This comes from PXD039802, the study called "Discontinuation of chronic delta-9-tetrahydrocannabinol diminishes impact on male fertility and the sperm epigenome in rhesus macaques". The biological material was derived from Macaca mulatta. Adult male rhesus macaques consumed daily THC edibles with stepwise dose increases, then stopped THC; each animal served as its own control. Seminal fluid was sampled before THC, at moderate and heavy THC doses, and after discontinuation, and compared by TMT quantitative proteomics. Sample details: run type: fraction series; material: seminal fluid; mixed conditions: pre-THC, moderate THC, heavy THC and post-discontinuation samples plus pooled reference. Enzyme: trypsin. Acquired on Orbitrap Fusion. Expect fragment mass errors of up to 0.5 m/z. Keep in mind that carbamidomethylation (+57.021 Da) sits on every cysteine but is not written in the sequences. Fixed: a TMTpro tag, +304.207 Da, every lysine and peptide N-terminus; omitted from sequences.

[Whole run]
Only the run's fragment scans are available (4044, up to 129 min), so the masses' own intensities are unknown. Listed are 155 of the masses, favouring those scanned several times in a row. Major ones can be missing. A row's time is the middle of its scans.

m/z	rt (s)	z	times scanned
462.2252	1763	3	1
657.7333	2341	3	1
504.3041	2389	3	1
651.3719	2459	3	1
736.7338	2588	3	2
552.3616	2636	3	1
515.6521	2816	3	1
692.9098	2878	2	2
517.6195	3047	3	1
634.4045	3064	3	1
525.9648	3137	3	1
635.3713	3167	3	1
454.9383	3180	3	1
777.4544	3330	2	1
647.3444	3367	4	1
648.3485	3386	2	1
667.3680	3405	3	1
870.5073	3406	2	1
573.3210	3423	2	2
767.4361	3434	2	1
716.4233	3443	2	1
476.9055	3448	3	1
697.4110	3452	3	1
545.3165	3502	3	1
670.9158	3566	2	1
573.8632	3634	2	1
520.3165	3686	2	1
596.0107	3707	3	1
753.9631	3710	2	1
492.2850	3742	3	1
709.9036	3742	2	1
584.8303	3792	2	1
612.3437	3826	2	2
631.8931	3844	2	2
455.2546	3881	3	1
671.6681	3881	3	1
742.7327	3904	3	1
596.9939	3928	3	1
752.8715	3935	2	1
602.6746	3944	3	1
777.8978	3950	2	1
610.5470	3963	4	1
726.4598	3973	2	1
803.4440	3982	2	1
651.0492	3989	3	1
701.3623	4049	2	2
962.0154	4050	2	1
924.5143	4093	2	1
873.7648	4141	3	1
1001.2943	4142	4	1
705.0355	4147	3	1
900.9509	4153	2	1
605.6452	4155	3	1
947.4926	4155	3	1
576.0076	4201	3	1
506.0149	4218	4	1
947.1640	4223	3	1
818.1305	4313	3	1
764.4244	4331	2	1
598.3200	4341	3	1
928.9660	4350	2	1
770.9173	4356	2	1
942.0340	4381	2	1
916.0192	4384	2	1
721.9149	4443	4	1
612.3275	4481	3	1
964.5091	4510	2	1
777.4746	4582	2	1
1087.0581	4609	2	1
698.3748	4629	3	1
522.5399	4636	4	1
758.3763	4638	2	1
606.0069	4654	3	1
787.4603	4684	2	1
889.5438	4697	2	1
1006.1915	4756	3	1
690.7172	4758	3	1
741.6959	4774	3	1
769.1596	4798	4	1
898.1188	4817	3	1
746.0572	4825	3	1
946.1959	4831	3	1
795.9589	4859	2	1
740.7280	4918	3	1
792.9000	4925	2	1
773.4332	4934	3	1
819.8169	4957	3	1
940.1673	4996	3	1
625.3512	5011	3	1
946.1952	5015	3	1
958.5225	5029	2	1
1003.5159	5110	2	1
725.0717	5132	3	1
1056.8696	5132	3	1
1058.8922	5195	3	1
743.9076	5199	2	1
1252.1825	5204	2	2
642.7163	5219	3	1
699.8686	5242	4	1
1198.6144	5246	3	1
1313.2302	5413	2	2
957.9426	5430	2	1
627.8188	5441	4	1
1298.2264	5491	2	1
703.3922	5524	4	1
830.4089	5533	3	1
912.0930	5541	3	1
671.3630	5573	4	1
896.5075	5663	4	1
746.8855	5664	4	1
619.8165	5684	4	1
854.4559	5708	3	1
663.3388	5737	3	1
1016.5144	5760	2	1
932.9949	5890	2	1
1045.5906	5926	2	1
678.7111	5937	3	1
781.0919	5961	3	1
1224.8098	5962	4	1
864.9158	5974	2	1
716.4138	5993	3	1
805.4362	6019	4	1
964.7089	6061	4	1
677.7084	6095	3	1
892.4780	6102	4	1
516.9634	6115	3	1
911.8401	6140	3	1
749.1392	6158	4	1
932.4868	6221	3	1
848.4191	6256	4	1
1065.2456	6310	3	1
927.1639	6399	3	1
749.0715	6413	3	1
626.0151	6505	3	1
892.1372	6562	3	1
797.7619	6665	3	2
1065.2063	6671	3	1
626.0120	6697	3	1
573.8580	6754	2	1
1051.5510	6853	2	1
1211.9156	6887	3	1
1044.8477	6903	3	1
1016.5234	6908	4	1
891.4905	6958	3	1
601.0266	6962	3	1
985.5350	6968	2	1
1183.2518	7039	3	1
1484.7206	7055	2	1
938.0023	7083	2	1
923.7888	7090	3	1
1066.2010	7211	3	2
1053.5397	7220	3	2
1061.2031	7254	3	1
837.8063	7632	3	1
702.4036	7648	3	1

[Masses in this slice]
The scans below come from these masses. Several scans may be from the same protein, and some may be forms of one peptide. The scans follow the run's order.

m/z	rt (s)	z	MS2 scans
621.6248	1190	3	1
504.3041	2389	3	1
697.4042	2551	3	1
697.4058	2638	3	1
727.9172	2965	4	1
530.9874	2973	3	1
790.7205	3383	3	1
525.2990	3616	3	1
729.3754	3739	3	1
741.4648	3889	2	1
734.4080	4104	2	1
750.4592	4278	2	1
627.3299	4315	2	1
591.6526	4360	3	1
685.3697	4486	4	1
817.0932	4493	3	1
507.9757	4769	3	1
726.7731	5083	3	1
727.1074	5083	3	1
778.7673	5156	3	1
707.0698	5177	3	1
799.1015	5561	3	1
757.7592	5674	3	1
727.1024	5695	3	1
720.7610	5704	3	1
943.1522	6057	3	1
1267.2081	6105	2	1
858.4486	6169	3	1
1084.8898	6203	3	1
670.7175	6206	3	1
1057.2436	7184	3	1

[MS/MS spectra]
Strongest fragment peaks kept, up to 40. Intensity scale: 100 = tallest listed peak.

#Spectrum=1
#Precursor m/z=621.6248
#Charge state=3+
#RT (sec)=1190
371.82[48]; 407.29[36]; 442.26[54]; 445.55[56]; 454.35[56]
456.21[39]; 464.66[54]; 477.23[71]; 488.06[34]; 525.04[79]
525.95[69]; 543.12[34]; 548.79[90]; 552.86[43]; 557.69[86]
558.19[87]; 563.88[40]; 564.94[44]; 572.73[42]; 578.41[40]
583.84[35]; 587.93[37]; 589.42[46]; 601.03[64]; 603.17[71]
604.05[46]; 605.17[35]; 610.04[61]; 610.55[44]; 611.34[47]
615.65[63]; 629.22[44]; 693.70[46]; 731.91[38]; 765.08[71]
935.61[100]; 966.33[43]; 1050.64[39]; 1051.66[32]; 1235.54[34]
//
Putative peptide: HGENAN[+0.9840]GESGQSTNR [0.98]
From: Semenogelin II (A0A5F8AN13)
Ion assignments:
371.82: b4 2+
407.29: b5 2+
442.26: b1
477.23: y4
558.19: b8 2+
615.65: p-H2O 3+
693.70: b11 2+
1235.54: y12

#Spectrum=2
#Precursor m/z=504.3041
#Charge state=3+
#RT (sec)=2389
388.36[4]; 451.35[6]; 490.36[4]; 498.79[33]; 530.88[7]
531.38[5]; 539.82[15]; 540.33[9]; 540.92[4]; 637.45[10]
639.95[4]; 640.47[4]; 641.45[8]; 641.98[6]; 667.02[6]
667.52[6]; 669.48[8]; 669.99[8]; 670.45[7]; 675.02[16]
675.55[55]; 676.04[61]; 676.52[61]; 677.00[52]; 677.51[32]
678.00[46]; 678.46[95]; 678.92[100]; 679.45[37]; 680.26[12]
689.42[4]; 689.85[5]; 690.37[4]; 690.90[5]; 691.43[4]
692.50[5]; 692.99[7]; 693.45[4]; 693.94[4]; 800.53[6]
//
Putative peptide: RLHYGEK [0.90]
From: Semenogelin II (A0A5F8AN13)
Ion assignments:
451.35: y1
530.88: b6 2+
637.45: y3
800.53: y4

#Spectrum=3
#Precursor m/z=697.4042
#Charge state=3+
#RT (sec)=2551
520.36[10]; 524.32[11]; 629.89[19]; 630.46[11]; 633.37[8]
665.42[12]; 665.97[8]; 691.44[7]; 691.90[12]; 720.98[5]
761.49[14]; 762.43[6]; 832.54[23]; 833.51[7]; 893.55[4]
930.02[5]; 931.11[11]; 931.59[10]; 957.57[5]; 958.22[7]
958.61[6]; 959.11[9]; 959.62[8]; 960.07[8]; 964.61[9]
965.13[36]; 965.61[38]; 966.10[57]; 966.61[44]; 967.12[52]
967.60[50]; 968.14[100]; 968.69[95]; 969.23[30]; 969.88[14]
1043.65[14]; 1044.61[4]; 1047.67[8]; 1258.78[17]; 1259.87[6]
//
Putative peptide: SQIQAPNPKQQSR [0.99]
From: Semenogelin II (A0A5F8AN13)
Ion assignments:
520.36: b2
524.32: y6 2+
629.89: y8 2+
633.37: b3
665.42: y9 2+
691.44: p-H2O 3+
761.49: b4
762.43: b4 M+1
832.54: b5
833.51: b5 M+1
958.61: b12 2+
1043.65: b7
1044.61: b7 M+1
1047.67: y6
1258.78: y8
1259.87: y8 M+1

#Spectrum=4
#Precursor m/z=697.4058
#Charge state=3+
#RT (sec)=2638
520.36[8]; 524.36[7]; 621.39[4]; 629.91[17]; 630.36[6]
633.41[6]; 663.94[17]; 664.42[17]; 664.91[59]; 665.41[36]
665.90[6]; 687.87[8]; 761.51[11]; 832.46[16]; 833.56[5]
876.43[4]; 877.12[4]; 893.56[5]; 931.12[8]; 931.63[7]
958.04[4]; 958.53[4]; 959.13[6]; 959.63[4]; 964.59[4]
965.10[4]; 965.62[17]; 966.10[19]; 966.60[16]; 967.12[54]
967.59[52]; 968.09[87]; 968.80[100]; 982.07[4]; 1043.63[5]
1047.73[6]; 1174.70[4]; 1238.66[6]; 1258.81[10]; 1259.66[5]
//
Same precursor as scan 3. Recurring here: scan 3's b3, b4, b5, b7, b12 2+, y6, y8 and y8 2+.
Putative peptide: SQIQAPNPKQQSR [0.90]
From: Semenogelin II (A0A5F8AN13)
Ion assignments:
520.36: b2
629.91: y8 2+
633.41: b3
664.91: y9 2+
761.51: b4
832.46: b5
833.56: b5 M+1
958.53: b12 2+
1043.63: b7
1047.73: y6
1258.81: y8
1259.66: y8 M+1

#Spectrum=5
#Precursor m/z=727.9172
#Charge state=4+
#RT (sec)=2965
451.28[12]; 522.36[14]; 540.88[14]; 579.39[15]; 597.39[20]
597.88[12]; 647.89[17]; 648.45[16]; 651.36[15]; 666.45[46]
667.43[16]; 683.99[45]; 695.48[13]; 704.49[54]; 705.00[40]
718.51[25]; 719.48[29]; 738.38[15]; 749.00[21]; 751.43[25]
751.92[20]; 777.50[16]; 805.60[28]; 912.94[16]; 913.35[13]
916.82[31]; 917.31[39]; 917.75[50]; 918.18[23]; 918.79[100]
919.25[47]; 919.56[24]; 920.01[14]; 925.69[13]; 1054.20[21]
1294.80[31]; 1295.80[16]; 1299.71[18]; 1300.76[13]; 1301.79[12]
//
Putative peptide: SQKQITIPSQEQEHSQK [0.90]
From: Semenogelin II (A0A5F8AN13)
Ion assignments:
451.28: y1
540.88: b4 2+
579.39: y2
597.39: b5 2+
647.89: b6 2+
666.45: y3
667.43: y3 M+1
704.49: b7 2+
751.43: y10 2+
777.50: b15 3+
1294.80: b6
1295.80: b6 M+1

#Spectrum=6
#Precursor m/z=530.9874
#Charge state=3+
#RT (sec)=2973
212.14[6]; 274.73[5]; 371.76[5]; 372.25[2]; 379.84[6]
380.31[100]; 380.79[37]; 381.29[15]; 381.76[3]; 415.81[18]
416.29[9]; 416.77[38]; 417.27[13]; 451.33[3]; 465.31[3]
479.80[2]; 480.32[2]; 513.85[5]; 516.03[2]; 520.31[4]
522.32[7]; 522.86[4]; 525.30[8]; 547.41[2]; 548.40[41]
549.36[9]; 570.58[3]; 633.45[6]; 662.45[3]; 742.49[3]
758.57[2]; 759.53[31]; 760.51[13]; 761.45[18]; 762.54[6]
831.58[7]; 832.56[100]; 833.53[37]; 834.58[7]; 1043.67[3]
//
Against scan 3, this peptide measures about 499.25 Da lighter. Shared peaks include scan 3's b2, b3, b4, b5 and b7. Shifted by that mass, divided by the ion's charge: that scan's y6 to 548.40 (y2 here), y6 2+ to 274.73 (y2 2+ here), y8 to 759.53 (y4 here), y8 2+ to 380.31 (y4 2+ here), y9 2+ to 415.81 (y5 2+ here).
Putative peptide: SQIQAPNPK [0.99]
From: Semenogelin II (A0A5F8AN13)
Ion assignments:
274.73: y2 2+
380.31: y4 2+
415.81: y5 2+
416.77: b5 2+
451.33: y1
465.31: b6 2+
479.80: y6 2+
520.31: b2
522.32: b7 2+
548.40: y2
549.36: y2 M+1
633.45: b3
662.45: y3
742.49: y4-NH3
759.53: y4
760.51: y4 M+1
761.45: b4
762.54: b4 M+1
832.56: b5
833.53: b5 M+1
1043.67: b7

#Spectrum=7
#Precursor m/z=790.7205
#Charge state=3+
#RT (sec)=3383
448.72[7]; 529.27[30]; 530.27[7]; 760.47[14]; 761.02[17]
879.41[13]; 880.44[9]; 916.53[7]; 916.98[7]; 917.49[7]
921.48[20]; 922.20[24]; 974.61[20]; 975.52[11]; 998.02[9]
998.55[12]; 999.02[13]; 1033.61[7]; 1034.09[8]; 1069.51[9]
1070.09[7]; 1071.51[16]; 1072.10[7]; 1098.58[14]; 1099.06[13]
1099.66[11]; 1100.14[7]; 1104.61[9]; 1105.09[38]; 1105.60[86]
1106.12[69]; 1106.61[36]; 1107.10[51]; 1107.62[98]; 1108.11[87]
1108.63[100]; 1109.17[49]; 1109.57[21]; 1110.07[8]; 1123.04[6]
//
Putative peptide: AYSSFNPAMSNPNRPPCR [0.90]
From: Carboxypeptidase E (CPE, F7FE30)
Ion assignments:
448.72: y7 2+
529.27: y4
530.27: y4 M+1
879.41: y7-NH3
880.44: y7-NH3 M+1
916.53: y16 2+
921.48: b14 2+
974.61: b6
975.52: b6 M+1
998.02: y17 2+
1071.51: b7
1098.58: b17 2+

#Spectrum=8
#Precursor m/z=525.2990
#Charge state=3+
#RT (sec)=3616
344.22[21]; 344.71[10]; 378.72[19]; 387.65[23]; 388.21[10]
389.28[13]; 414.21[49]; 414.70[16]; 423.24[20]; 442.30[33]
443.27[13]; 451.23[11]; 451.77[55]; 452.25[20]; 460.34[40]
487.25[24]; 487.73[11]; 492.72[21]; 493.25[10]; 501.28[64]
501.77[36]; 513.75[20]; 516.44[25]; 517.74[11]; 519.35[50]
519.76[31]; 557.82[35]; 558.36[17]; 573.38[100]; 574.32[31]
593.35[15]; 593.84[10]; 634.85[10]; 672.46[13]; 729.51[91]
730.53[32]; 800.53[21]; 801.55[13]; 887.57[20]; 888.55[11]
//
Putative peptide: HMNSAGVLATLR [0.99]
From: 3'(2'),5'-bisphosphate nucleotidase 1 (BPNT1, H9FNA3)
Ion assignments:
344.22: b3 2+
387.65: b4 2+
389.28: y3
414.21: a1
423.24: b5 2+
442.30: b1
451.77: b6 2+
460.34: y4
501.28: y10 2+ or b7 2+
519.35: p-H2O 3+
557.82: b8 2+
573.38: y5 or b2
593.35: b9 2+
634.85: b10-H2O 2+
672.46: y6
729.51: y7
730.53: y7 M+1
800.53: y8
801.55: y8 M+1
887.57: y9
888.55: y9 M+1

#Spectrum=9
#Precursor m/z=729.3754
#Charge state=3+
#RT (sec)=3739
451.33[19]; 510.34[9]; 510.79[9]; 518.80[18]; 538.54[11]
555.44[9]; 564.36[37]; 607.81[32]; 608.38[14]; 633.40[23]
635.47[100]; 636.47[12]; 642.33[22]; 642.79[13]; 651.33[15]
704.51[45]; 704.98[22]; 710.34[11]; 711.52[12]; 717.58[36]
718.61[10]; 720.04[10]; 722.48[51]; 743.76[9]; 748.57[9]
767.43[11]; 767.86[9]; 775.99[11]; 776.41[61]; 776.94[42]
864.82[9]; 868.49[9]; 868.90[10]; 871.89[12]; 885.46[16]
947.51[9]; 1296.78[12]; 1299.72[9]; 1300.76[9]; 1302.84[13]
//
Putative peptide: TASFAGGCASSYSPSK [0.90]
From: Mucin 20, cell surface associated (MUC20, A0A5F7ZP48)
Ion assignments:
451.33: y1
538.54: y2
555.44: b9-H2O 2+
564.36: b3 or b9 2+
607.81: b10 2+
635.47: y3
636.47: y3 M+1
642.33: b11-H2O 2+
651.33: b11 2+
704.51: y4-H2O
711.52: b4
722.48: y4
767.43: b13-H2O 2+
776.41: b13 2+
868.90: b15 2+
885.46: y5

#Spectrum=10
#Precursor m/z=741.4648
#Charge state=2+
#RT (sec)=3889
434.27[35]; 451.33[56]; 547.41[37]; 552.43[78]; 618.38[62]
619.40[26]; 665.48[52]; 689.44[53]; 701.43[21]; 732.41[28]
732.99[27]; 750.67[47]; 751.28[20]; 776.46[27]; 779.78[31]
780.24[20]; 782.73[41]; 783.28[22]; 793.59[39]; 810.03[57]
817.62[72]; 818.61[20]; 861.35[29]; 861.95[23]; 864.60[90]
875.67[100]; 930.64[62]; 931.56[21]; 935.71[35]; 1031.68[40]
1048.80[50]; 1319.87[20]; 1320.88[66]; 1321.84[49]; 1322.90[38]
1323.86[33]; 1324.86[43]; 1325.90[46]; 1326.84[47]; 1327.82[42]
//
Putative peptide: ELAAQITK [0.99]
From: alpha-1,2-Mannosidase (MAN1C1, A0A5K1V073)
Ion assignments:
434.27: b1
451.33: y1
547.41: b2
552.43: y2
618.38: b3
619.40: b3 M+1
665.48: y3
689.44: b4
732.41: p-H2O 2+
776.46: y4-NH3
793.59: y4
817.62: b5
818.61: b5 M+1
864.60: y5
930.64: b6
931.56: b6 M+1
935.71: y6
1031.68: b7
1048.80: y7

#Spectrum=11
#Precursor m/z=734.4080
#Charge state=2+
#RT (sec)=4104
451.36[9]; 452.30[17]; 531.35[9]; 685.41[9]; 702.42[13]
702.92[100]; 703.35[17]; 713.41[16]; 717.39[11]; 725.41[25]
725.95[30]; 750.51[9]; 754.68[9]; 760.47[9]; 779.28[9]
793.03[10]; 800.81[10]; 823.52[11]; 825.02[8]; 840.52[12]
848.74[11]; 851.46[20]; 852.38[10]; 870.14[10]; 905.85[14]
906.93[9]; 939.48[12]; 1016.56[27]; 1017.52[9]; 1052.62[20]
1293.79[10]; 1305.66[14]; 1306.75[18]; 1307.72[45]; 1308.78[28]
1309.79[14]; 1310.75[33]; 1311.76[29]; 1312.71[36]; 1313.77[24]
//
Putative peptide: FGNCGVILQR [0.99]
From: Disintegrin and metalloproteinase domain-containing protein 20-like (LOC114679594, A0A5F8A3L0)
Ion assignments:
452.30: b1
685.41: y6
725.41: p-H2O 2+
840.52: b5
939.48: b6
1016.56: y9
1017.52: y9 M+1
1052.62: b7
1293.79: b9

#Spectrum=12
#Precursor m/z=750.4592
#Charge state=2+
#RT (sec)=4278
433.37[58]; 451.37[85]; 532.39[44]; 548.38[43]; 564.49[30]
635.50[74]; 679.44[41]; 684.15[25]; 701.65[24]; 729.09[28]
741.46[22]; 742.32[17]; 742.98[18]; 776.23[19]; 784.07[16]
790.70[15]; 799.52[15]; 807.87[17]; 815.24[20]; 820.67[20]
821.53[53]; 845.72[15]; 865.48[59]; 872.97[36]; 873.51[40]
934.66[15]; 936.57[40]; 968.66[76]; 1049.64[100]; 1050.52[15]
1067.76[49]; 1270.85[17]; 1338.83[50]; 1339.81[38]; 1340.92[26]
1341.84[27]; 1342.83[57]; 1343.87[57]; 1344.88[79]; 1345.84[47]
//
Putative peptide: QVFGEAIK [0.99]
From: Cathepsin D (IFITM10, A0A5F7ZK31)
Ion assignments:
433.37: b1
451.37: y1
532.39: b2
564.49: y2
635.50: y3
679.44: b3
741.46: p-H2O 2+
821.53: y5
865.48: b5
936.57: b6
968.66: y6
1049.64: b7
1050.52: b7 M+1
1067.76: y7

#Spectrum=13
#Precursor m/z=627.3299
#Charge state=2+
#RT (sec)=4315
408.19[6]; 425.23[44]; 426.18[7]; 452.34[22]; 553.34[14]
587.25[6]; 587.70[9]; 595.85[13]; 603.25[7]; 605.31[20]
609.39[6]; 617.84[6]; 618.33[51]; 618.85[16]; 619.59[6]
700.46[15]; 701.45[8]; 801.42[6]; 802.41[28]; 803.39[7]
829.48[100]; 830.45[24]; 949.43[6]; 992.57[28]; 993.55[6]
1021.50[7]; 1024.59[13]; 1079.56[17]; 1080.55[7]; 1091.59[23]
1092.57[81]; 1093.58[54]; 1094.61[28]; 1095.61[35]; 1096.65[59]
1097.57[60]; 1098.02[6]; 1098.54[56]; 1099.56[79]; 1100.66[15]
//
Putative peptide: FTFEYSR [0.99]
From: Afamin (AFM, A0A5F7ZHW4)
Ion assignments:
408.19: y3-NH3
425.23: y3
426.18: y3 M+1
452.34: b1
553.34: b2
618.33: p-H2O 2+
700.46: b3
801.42: a4
802.41: y6
803.39: y6 M+1
829.48: b4
830.45: b4 M+1
992.57: b5
993.55: b5 M+1
1079.56: b6
1080.55: b6 M+1

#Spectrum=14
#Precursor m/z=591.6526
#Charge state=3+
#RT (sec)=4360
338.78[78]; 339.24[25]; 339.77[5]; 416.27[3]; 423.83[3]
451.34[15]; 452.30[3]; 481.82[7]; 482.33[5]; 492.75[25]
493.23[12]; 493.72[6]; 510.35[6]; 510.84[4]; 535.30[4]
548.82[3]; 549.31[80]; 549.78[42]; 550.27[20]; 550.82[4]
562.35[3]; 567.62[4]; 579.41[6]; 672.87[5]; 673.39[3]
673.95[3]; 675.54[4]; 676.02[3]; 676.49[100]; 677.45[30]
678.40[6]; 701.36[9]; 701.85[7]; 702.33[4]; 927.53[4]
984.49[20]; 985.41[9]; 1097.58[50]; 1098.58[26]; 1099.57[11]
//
Putative peptide: MCAMEGLPQK [0.99]
From: Afamin (AFM, A0A5F7ZHW4)
Ion assignments:
338.78: y3 2+
423.83: y5 2+
451.34: y1
452.30: y1 M+1
492.75: b6 2+
549.31: b7 2+
562.35: y2-NH3
579.41: y2
676.49: y3
677.45: y3 M+1
927.53: b5
984.49: b6
985.41: b6 M+1
1097.58: b7
1098.58: b7 M+1

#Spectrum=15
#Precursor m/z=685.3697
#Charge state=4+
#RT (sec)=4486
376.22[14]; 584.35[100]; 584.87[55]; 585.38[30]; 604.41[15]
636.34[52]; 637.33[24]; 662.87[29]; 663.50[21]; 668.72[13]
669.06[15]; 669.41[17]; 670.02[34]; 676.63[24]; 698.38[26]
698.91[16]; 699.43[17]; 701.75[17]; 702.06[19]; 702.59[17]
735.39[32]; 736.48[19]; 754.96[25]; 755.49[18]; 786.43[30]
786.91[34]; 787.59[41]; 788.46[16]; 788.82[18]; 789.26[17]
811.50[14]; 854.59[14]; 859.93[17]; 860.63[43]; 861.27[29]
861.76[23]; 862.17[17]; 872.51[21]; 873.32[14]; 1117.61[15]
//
Putative peptide: SLDKDPMLLSGTHVMEGSGR [0.90]
From: Calcium-transporting ATPase (EGK_01777, G7MEW0)
Ion assignments:
376.22: y4
584.35: b5 2+
636.34: y6
637.33: y6 M+1
669.06: b13 3+
698.38: b7 2+
702.06: b14 3+
735.39: y7
736.48: y7 M+1
754.96: b8 2+
786.43: y15 2+
811.50: b9 2+
872.51: y8
873.32: y8 M+1

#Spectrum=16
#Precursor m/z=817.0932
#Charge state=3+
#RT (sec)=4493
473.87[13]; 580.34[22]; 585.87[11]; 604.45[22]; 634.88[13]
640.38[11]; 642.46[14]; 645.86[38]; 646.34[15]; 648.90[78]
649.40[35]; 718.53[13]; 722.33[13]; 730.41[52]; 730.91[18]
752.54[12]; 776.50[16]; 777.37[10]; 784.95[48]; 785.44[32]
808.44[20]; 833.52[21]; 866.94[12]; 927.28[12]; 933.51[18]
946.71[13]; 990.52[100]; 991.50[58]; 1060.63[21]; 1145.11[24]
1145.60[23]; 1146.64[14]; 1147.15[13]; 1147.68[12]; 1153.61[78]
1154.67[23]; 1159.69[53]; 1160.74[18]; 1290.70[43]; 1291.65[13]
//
Putative peptide: DALTQINVHYGGVQNLCSR [0.99]
From: Calcium-transporting ATPase (EGK_01777, G7MEW0)
Ion assignments:
473.87: b6 2+
580.34: b8 2+
604.45: b3
645.86: y11 2+
648.90: b9 2+
649.40: y5
730.41: b10 2+
752.54: y13 2+
777.37: y6
833.52: b5
933.51: y8
946.71: b6
990.52: y9
991.50: y9 M+1
1060.63: b7
1153.61: y10
1154.67: y10 M+1
1159.69: b8
1160.74: b8 M+1
1290.70: y11
1291.65: y11 M+1

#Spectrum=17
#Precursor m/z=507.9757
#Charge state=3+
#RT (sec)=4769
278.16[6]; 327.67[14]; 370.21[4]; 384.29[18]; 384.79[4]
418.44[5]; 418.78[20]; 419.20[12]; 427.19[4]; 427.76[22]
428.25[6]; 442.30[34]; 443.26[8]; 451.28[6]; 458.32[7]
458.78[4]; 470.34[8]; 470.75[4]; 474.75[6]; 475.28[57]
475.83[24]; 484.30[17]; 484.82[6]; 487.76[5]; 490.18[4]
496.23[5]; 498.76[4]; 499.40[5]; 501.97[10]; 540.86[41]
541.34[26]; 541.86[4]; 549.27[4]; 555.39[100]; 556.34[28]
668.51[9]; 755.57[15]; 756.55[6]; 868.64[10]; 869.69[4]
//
Putative peptide: HPDLSIPGLLR [0.99]
From: Afamin (AFM, A0A5F7ZHW4)
Ion assignments:
278.16: y5 2+
327.67: b3 2+
384.29: y3-NH3 or b4 2+
418.78: b5-H2O 2+
427.76: b5 2+
442.30: b1
443.26: b1 M+1
458.32: y4
475.28: b6-H2O 2+
484.30: b6 2+
501.97: p-H2O 3+
540.86: y10 2+
555.39: y5
556.34: y5 M+1
668.51: y6
755.57: y7
756.55: y7 M+1
868.64: y8
869.69: y8 M+1

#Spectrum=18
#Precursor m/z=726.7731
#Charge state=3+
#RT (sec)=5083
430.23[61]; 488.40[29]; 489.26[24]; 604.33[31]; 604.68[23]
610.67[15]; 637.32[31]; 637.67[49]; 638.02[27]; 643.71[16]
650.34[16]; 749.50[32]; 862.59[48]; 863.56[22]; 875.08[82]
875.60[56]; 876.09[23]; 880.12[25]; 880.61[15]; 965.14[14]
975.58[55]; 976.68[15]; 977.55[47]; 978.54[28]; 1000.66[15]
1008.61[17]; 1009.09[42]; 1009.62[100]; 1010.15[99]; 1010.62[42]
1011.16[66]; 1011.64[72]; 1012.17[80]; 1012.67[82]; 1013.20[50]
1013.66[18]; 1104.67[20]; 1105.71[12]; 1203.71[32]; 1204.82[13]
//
Putative peptide: DTEVLLVELKPGTR [0.99]
From: Receptor-type tyrosine-protein phosphatase eta (PTPRJ, F6TSU2)
Ion assignments:
430.23: y4
488.40: y6 2+ or b6 2+
650.34: b3
749.50: b4
862.59: y5
863.56: y5 M+1
875.08: b10 2+
880.12: y13 2+
975.58: b6 or y6
1104.67: y7
1105.71: y7 M+1
1203.71: y8 or b8

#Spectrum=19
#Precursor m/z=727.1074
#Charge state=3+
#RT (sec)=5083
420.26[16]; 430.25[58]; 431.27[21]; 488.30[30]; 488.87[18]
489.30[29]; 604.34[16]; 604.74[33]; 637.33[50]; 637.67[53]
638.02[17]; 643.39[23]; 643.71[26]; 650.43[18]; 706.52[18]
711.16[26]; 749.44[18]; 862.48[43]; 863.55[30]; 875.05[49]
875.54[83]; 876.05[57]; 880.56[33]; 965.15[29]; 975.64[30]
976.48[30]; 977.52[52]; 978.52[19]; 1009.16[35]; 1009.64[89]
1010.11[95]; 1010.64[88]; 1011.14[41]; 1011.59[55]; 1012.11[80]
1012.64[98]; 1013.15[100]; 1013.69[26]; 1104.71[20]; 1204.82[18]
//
Putative peptide: DTEVLLVELKPGTR at M+1 [0.90]
From: Receptor-type tyrosine-protein phosphatase eta (PTPRJ, F6TSU2)
Ion assignments:
420.26: b1
430.25: y4
431.27: y4 M+1
488.30: y6 2+ or b6 2+
706.52: y10-H2O 2+
749.44: b4
862.48: b5 or y5
875.05: b10 2+
975.64: y6
1104.71: y7

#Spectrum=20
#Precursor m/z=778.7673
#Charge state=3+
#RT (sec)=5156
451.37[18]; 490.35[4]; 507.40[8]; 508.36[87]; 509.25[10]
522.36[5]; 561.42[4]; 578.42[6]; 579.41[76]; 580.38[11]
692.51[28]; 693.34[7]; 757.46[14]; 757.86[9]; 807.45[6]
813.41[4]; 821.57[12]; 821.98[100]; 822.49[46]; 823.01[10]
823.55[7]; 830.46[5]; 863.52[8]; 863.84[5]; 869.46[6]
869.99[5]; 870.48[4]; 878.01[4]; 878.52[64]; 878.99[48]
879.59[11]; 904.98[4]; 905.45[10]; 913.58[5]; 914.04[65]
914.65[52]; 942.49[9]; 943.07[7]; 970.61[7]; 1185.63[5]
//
Putative peptide: SQSSIYSQTENLIAGK [0.90]
From: Semenogelin II (A0A5F8AN13)
Ion assignments:
451.37: y1
490.35: y2-H2O
508.36: y2
509.25: y2 M+1
561.42: y3-H2O
579.41: y3
580.38: y3 M+1
692.51: y4
693.34: y4 M+1
807.45: b5
821.98: b12 2+
869.46: b13-H2O 2+
878.52: b13 2+
904.98: b14-H2O 2+
914.04: b14 2+
942.49: b15 2+
970.61: b6
1185.63: b8

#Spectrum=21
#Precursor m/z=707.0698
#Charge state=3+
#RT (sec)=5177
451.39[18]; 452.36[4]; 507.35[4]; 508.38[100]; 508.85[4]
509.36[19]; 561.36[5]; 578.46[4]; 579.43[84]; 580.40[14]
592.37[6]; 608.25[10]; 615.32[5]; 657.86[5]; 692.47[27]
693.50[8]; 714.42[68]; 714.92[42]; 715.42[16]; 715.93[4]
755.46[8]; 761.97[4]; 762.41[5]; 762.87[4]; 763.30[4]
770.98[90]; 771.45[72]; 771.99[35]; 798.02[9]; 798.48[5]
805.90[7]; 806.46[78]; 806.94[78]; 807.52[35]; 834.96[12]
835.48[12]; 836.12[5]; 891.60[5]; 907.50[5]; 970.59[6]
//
Relative to scan 20, the neutral mass is about 215.09 Da lighter. Recurring here: that scan's y1, y2, y3 and y4. Shifted by that mass, divided by the ion's charge: scan 20's b5 to 592.37 (b3 here), b6 to 755.46 (b4 here), b8 to 970.59 (b6 here), b12 2+ to 714.42 (b10 2+ here), b13 2+ to 770.98 (b11 2+ here).
Putative peptide: SSIYSQTENLIAGK [0.99]
From: Semenogelin II (A0A5F8AN13)
Ion assignments:
451.39: y1
452.36: y1 M+1
508.38: y2
561.36: y3-H2O
579.43: y3
580.40: y3 M+1
592.37: b3
657.86: b9 2+
692.47: y4
693.50: y4 M+1
714.42: b10 2+
755.46: b4
761.97: b11-H2O 2+
770.98: b11 2+
806.46: b12 2+
834.96: b13 2+
970.59: b6

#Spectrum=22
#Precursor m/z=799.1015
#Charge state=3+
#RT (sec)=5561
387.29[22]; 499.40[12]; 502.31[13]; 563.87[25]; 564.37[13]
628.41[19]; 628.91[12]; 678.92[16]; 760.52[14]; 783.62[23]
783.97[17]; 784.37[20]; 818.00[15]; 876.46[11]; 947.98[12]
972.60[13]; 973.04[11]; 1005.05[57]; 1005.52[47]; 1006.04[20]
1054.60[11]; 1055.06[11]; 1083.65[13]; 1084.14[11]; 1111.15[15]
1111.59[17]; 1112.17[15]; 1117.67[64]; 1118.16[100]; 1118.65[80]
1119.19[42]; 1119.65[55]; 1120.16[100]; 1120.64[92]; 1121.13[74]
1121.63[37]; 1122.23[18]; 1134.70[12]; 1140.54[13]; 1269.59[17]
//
Putative peptide: FKLEETYNMEDVLR [0.99]
From: Serpin B6 (LOC702046, A0A5F7Z7I9)
Ion assignments:
387.29: y3
499.40: b3 2+
502.31: y4
563.87: b4 2+
628.41: b5 2+
678.92: b6 2+
760.52: b7 2+
876.46: y7
947.98: b10 2+
972.60: y13 2+
1005.05: b11 2+
1054.60: b12 2+
1111.15: b13 2+
1140.54: y9
1269.59: y10

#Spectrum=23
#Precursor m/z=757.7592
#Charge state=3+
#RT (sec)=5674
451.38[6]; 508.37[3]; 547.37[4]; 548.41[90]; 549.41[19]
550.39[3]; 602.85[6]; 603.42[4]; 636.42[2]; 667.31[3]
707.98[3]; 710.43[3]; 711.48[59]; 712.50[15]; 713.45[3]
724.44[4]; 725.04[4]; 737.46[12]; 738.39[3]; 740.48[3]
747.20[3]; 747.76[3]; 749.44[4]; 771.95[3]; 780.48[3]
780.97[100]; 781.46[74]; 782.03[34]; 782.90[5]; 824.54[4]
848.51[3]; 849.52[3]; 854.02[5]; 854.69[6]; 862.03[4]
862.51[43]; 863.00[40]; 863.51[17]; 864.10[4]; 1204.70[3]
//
Putative peptide: MSLTPEQIENIYPK [0.98]
From: Thioredoxin domain-containing protein 3 (NME8, F6QHM5)
Ion assignments:
451.38: y1
548.41: y2
549.41: y2 M+1
602.85: b8 2+
636.42: b3
667.31: b9 2+
710.43: y9-H2O 2+
711.48: y3
712.50: y3 M+1
724.44: b10 2+
737.46: b4
738.39: b4 M+1
771.95: b11-H2O 2+
780.97: b11 2+
824.54: y4
862.51: b12 2+
1204.70: b8

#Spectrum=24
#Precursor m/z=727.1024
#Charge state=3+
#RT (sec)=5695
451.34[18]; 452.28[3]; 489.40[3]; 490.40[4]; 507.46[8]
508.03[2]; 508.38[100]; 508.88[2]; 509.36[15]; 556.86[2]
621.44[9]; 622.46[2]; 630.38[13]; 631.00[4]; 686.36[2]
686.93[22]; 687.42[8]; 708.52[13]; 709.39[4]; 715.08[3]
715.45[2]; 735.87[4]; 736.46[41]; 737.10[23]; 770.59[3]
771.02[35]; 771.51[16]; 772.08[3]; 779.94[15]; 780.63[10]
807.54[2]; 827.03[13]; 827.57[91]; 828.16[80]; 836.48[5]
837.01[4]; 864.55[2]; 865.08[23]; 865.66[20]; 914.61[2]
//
Putative peptide: IAPQLSSEELVSLGK [0.99]
From: Afamin (AFM, A0A5F7ZHW4)
Ion assignments:
451.34: y1
452.28: y1 M+1
489.40: b2
490.40: y2-H2O
508.38: y2
556.86: b8-H2O 2+
621.44: y3
622.46: y3 M+1
630.38: b9 2+
686.93: b10 2+
708.52: y4
709.39: y4 M+1
736.46: b11 2+
771.02: b12-H2O 2+
779.94: b12 2+
807.54: y5
827.57: b5
836.48: b13 2+
865.08: b14 2+
914.61: b6

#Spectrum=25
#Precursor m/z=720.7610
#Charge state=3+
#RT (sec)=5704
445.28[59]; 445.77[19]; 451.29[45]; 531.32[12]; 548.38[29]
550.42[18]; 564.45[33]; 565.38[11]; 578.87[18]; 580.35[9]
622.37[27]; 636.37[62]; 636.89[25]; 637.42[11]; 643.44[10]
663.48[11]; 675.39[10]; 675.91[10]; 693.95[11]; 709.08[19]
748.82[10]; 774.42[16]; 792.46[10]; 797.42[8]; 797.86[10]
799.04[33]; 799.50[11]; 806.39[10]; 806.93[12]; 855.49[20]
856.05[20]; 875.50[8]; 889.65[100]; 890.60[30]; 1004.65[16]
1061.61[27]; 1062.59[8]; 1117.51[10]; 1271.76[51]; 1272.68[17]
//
Putative peptide: AMPAVTEGPIPEVLK [0.99]
From: Cathepsin D (IFITM10, A0A5F7ZK31)
Ion assignments:
445.28: y5 2+
451.29: y1
531.32: b8 2+
550.42: y7 2+
564.45: y2
565.38: y2 M+1
578.87: y8 2+
636.37: b10 2+
643.44: y9 2+
663.48: y3
675.39: b4
675.91: b11-H2O 2+
693.95: y10 2+
774.42: b5
792.46: y4
799.04: b13 2+
855.49: b14 2+
875.50: b6
889.65: y5
890.60: y5 M+1
1004.65: b7
1061.61: b8
1062.59: b8 M+1
1271.76: b10
1272.68: b10 M+1

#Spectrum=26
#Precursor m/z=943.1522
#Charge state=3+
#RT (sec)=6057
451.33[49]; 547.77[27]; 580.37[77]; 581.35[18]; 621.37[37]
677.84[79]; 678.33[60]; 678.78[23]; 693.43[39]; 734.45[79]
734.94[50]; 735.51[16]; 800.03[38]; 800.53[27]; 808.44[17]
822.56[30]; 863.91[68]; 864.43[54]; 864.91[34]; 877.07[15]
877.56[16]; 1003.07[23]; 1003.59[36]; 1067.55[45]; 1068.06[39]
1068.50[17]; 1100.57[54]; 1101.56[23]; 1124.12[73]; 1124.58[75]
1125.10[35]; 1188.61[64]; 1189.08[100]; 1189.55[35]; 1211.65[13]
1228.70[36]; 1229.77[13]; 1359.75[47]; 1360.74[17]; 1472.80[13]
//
Putative peptide: none found

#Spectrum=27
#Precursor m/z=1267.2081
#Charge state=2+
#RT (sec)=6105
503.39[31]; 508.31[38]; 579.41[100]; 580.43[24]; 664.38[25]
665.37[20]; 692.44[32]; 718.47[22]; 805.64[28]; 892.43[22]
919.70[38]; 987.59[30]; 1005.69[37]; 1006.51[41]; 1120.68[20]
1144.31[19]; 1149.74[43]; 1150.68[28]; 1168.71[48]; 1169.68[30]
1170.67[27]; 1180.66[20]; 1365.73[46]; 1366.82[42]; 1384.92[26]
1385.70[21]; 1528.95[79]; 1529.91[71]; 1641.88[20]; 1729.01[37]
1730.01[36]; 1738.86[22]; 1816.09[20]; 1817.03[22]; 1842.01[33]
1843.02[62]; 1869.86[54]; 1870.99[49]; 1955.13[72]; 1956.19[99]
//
Compared with scan 20, the neutral mass is about 199.12 Da heavier. Shared peaks include scan 20's y2, y3 and y4. Shifted by that mass: scan 20's b8 to 1384.92 (b10 here).
Putative peptide: VVSQSSIYSQ[+0.9840]TENLIAGK [0.95]
From: Semenogelin II (A0A5F8AN13)
Ion assignments:
503.39: b2
508.31: y2
579.41: y3
580.43: y3 M+1
692.44: y4
718.47: b4
805.64: y5
892.43: b6
919.70: y6
987.59: b7-H2O
1005.69: b7
1149.74: y8
1168.71: b8
1169.68: b8 M+1
1365.73: y10
1366.82: y10 M+1
1384.92: b10
1528.95: y11
1529.91: y11 M+1
1641.88: y12
1729.01: y13
1730.01: y13 M+1
1816.09: y14
1817.03: y14 M+1
1842.01: b14
1955.13: b15
1956.19: b15 M+1

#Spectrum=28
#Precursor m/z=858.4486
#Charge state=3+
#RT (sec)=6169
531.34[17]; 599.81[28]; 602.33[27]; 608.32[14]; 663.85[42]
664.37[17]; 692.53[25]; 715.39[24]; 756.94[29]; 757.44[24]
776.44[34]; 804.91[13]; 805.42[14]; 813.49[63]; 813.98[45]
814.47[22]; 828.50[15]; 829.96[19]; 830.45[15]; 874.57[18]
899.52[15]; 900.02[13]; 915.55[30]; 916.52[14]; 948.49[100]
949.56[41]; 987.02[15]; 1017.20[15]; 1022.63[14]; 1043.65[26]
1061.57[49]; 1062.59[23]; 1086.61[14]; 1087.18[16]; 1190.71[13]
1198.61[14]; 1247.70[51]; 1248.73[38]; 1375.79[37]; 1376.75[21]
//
Putative peptide: IGGEDGDIHQGFQSLLAEINR [0.99]
From: Serpin B6 (LOC702046, A0A5F7Z7I9)
Ion assignments:
531.34: y4
599.81: b9 2+
602.33: y5
663.85: b10 2+
692.53: b11 2+
715.39: y6
756.94: y13 2+ or b12-H2O 2+
776.44: b5
805.42: a6
813.49: y14 2+
828.50: y7
829.96: b13 2+
899.52: y16 2+
915.55: y8
916.52: y8 M+1
948.49: b7
949.56: b7 M+1
1043.65: y9
1061.57: b8
1062.59: b8 M+1
1086.61: b18 2+
1190.71: y10
1198.61: b9
1247.70: y11
1248.73: y11 M+1
1375.79: y12
1376.75: y12 M+1

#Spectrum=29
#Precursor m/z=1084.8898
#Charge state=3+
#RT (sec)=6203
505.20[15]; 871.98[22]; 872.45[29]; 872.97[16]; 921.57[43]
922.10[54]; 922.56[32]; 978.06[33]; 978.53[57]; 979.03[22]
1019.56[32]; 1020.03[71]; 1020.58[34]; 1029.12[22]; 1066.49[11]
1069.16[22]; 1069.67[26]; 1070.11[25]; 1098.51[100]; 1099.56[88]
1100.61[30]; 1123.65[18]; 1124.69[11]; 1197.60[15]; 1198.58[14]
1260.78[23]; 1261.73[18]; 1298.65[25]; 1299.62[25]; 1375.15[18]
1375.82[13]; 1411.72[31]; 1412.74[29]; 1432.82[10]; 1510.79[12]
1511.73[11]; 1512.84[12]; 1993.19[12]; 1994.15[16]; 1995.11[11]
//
Putative peptide: ETAEAFLGHPVTNAVITVPAYFN[+0.9840]DSQR [0.80]
From: Heat shock 70 kDa protein 1-like (HSPA1L, F7CZ86), if the peptide is right
Ion assignments:
505.20: y4
872.45: b14 2+
921.57: b15 2+
978.53: b16 2+
1019.56: b17-H2O 2+
1066.49: b7
1069.16: b18-H2O 2+
1098.51: y9
1099.56: y9 M+1
1123.65: b8
1124.69: b8 M+1
1197.60: y10
1198.58: y10 M+1
1260.78: b9
1261.73: b9 M+1
1298.65: y11
1299.62: y11 M+1
1375.15: b23 2+
1411.72: y12
1412.74: y12 M+1
1510.79: y13
1511.73: y13 M+1
1993.19: y18
1994.15: y18 M+1

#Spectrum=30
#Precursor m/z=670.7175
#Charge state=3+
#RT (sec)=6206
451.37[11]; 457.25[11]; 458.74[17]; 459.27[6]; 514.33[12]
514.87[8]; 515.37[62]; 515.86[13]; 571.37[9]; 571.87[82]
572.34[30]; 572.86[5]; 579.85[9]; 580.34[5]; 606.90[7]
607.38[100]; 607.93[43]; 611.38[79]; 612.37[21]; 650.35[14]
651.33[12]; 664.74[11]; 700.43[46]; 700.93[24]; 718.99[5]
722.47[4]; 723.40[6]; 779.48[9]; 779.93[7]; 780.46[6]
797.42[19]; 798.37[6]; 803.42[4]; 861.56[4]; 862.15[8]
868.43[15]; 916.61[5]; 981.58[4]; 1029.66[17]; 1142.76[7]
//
Putative peptide: AGGALELLLAEGPGPAGGR [0.90]
From: Meteorin, glial cell differentiation regulator (METRN, A0A5F8ADB0)
Ion assignments:
457.25: y5
514.33: y6
515.37: b8 2+
571.87: b9 2+
607.38: b10 2+
611.38: y7
612.37: y7 M+1
650.35: y8-H2O
664.74: p-H2O 3+
700.43: b12 2+
797.42: y9
798.37: y9 M+1
803.42: b6
861.56: b16 2+
868.43: y10
916.61: b7
981.58: y11
1029.66: b8
1142.76: b9

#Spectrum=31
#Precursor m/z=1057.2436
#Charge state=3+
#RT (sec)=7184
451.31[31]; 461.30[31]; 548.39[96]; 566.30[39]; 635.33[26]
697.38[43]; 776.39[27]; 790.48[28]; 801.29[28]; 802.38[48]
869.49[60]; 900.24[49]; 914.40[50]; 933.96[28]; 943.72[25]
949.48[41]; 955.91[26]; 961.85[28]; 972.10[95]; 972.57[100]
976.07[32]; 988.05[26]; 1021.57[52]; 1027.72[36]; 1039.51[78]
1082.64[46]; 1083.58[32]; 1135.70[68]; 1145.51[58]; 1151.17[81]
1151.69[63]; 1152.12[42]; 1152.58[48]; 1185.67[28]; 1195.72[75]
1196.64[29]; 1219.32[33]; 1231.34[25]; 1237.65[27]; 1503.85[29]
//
Putative peptide: GVPQIEVTFDIDAN[+0.9840]GILNVTAMDK [0.90]
From: Heat shock 70 kDa protein 1-like (HSPA1L, F7CZ86)
Ion assignments:
451.31: y1
461.30: b2
566.30: y2
697.38: y3
776.39: y12 2+
869.49: y5
988.05: b16 2+
1021.57: y16 2+
1027.72: b7
1082.64: y7
1083.58: y7 M+1
1151.17: b19 2+
1195.72: y8
1196.64: y8 M+1
1237.65: b21 2+
1503.85: b11

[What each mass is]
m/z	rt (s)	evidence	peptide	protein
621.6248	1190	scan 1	HGENAN[+0.9840]GESGQSTNR	Semenogelin II (A0A5F8AN13)
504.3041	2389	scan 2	RLHYGEK	Semenogelin II (A0A5F8AN13)
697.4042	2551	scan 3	SQIQAPNPKQQSR	Semenogelin II (A0A5F8AN13)
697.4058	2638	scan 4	SQIQAPNPKQQSR	Semenogelin II (A0A5F8AN13)
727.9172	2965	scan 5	SQKQITIPSQEQEHSQK	Semenogelin II (A0A5F8AN13)
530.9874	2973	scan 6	SQIQAPNPK	Semenogelin II (A0A5F8AN13)
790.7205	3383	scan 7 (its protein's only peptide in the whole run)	AYSSFNPAMSNPNRPPCR	CPE (rests on one peptide)
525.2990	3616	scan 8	HMNSAGVLATLR	BPNT1
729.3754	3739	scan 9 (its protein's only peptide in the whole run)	TASFAGGCASSYSPSK	MUC20 (rests on one peptide)
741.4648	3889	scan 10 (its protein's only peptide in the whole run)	ELAAQITK	MAN1C1 (rests on one peptide)
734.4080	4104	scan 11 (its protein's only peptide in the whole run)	FGNCGVILQR	Disintegrin and metalloproteinase domain-containing protein 20-like (A0A5F8A3L0) (rests on one peptide)
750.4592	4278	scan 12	QVFGEAIK	IFITM10
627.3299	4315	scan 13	FTFEYSR	AFM
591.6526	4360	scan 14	MCAMEGLPQK	AFM
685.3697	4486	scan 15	SLDKDPMLLSGTHVMEGSGR	Calcium-transporting ATPase (G7MEW0)
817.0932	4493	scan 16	DALTQINVHYGGVQNLCSR	Calcium-transporting ATPase (G7MEW0)
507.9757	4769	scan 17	HPDLSIPGLLR	AFM
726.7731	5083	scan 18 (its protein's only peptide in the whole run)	DTEVLLVELKPGTR	PTPRJ (rests on one peptide)
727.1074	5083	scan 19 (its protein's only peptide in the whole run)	DTEVLLVELKPGTR at M+1	PTPRJ (rests on one peptide)
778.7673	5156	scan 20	SQSSIYSQTENLIAGK	Semenogelin II (A0A5F8AN13)
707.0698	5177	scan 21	SSIYSQTENLIAGK	Semenogelin II (A0A5F8AN13)
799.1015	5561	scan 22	FKLEETYNMEDVLR	Serpin B6 (A0A5F7Z7I9)
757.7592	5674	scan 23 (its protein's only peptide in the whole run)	MSLTPEQIENIYPK	NME8 (rests on one peptide)
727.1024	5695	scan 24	IAPQLSSEELVSLGK	AFM
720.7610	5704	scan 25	AMPAVTEGPIPEVLK	IFITM10
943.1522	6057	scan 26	unknown	-
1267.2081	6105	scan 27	VVSQSSIYSQ[+0.9840]TENLIAGK	Semenogelin II (A0A5F8AN13)
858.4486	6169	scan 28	IGGEDGDIHQGFQSLLAEINR	Serpin B6 (A0A5F7Z7I9)
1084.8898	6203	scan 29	ETAEAFLGHPVTNAVITVPAYFN[+0.9840]DSQR (uncertain)	HSPA1L, if the peptide is right
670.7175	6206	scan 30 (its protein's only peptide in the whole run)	AGGALELLLAEGPGPAGGR	METRN (rests on one peptide)
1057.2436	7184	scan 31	GVPQIEVTFDIDAN[+0.9840]GILNVTAMDK	HSPA1L

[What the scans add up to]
- Scans 1, 2, 3, 4, 5, 6, 20, 21 and 27: 8 peptides of Semenogelin II (A0A5F8AN13). These scans cover residues 560-576, 651-657 and 662-707 of its 756 residues.
- Scans 12 and 25: 2 peptides of Cathepsin D (IFITM10, A0A5F7ZK31). These scans cover residues 58-72 and 177-184 of its 583 residues.
- Scans 13, 14, 17 and 24: 4 peptides of Afamin (AFM, A0A5F7ZHW4). These scans cover residues 98-107, 354-360, 362-372 and 438-452 of its 607 residues.
- Scans 15 and 16: 2 peptides of Calcium-transporting ATPase (EGK_01777, G7MEW0). These scans cover residues 39-57 and 249-268 of its 1241 residues.
- Scans 22 and 28: 2 peptides of Serpin B6 (LOC702046, A0A5F7Z7I9). These scans cover residues 105-125 and 318-331 of its 421 residues.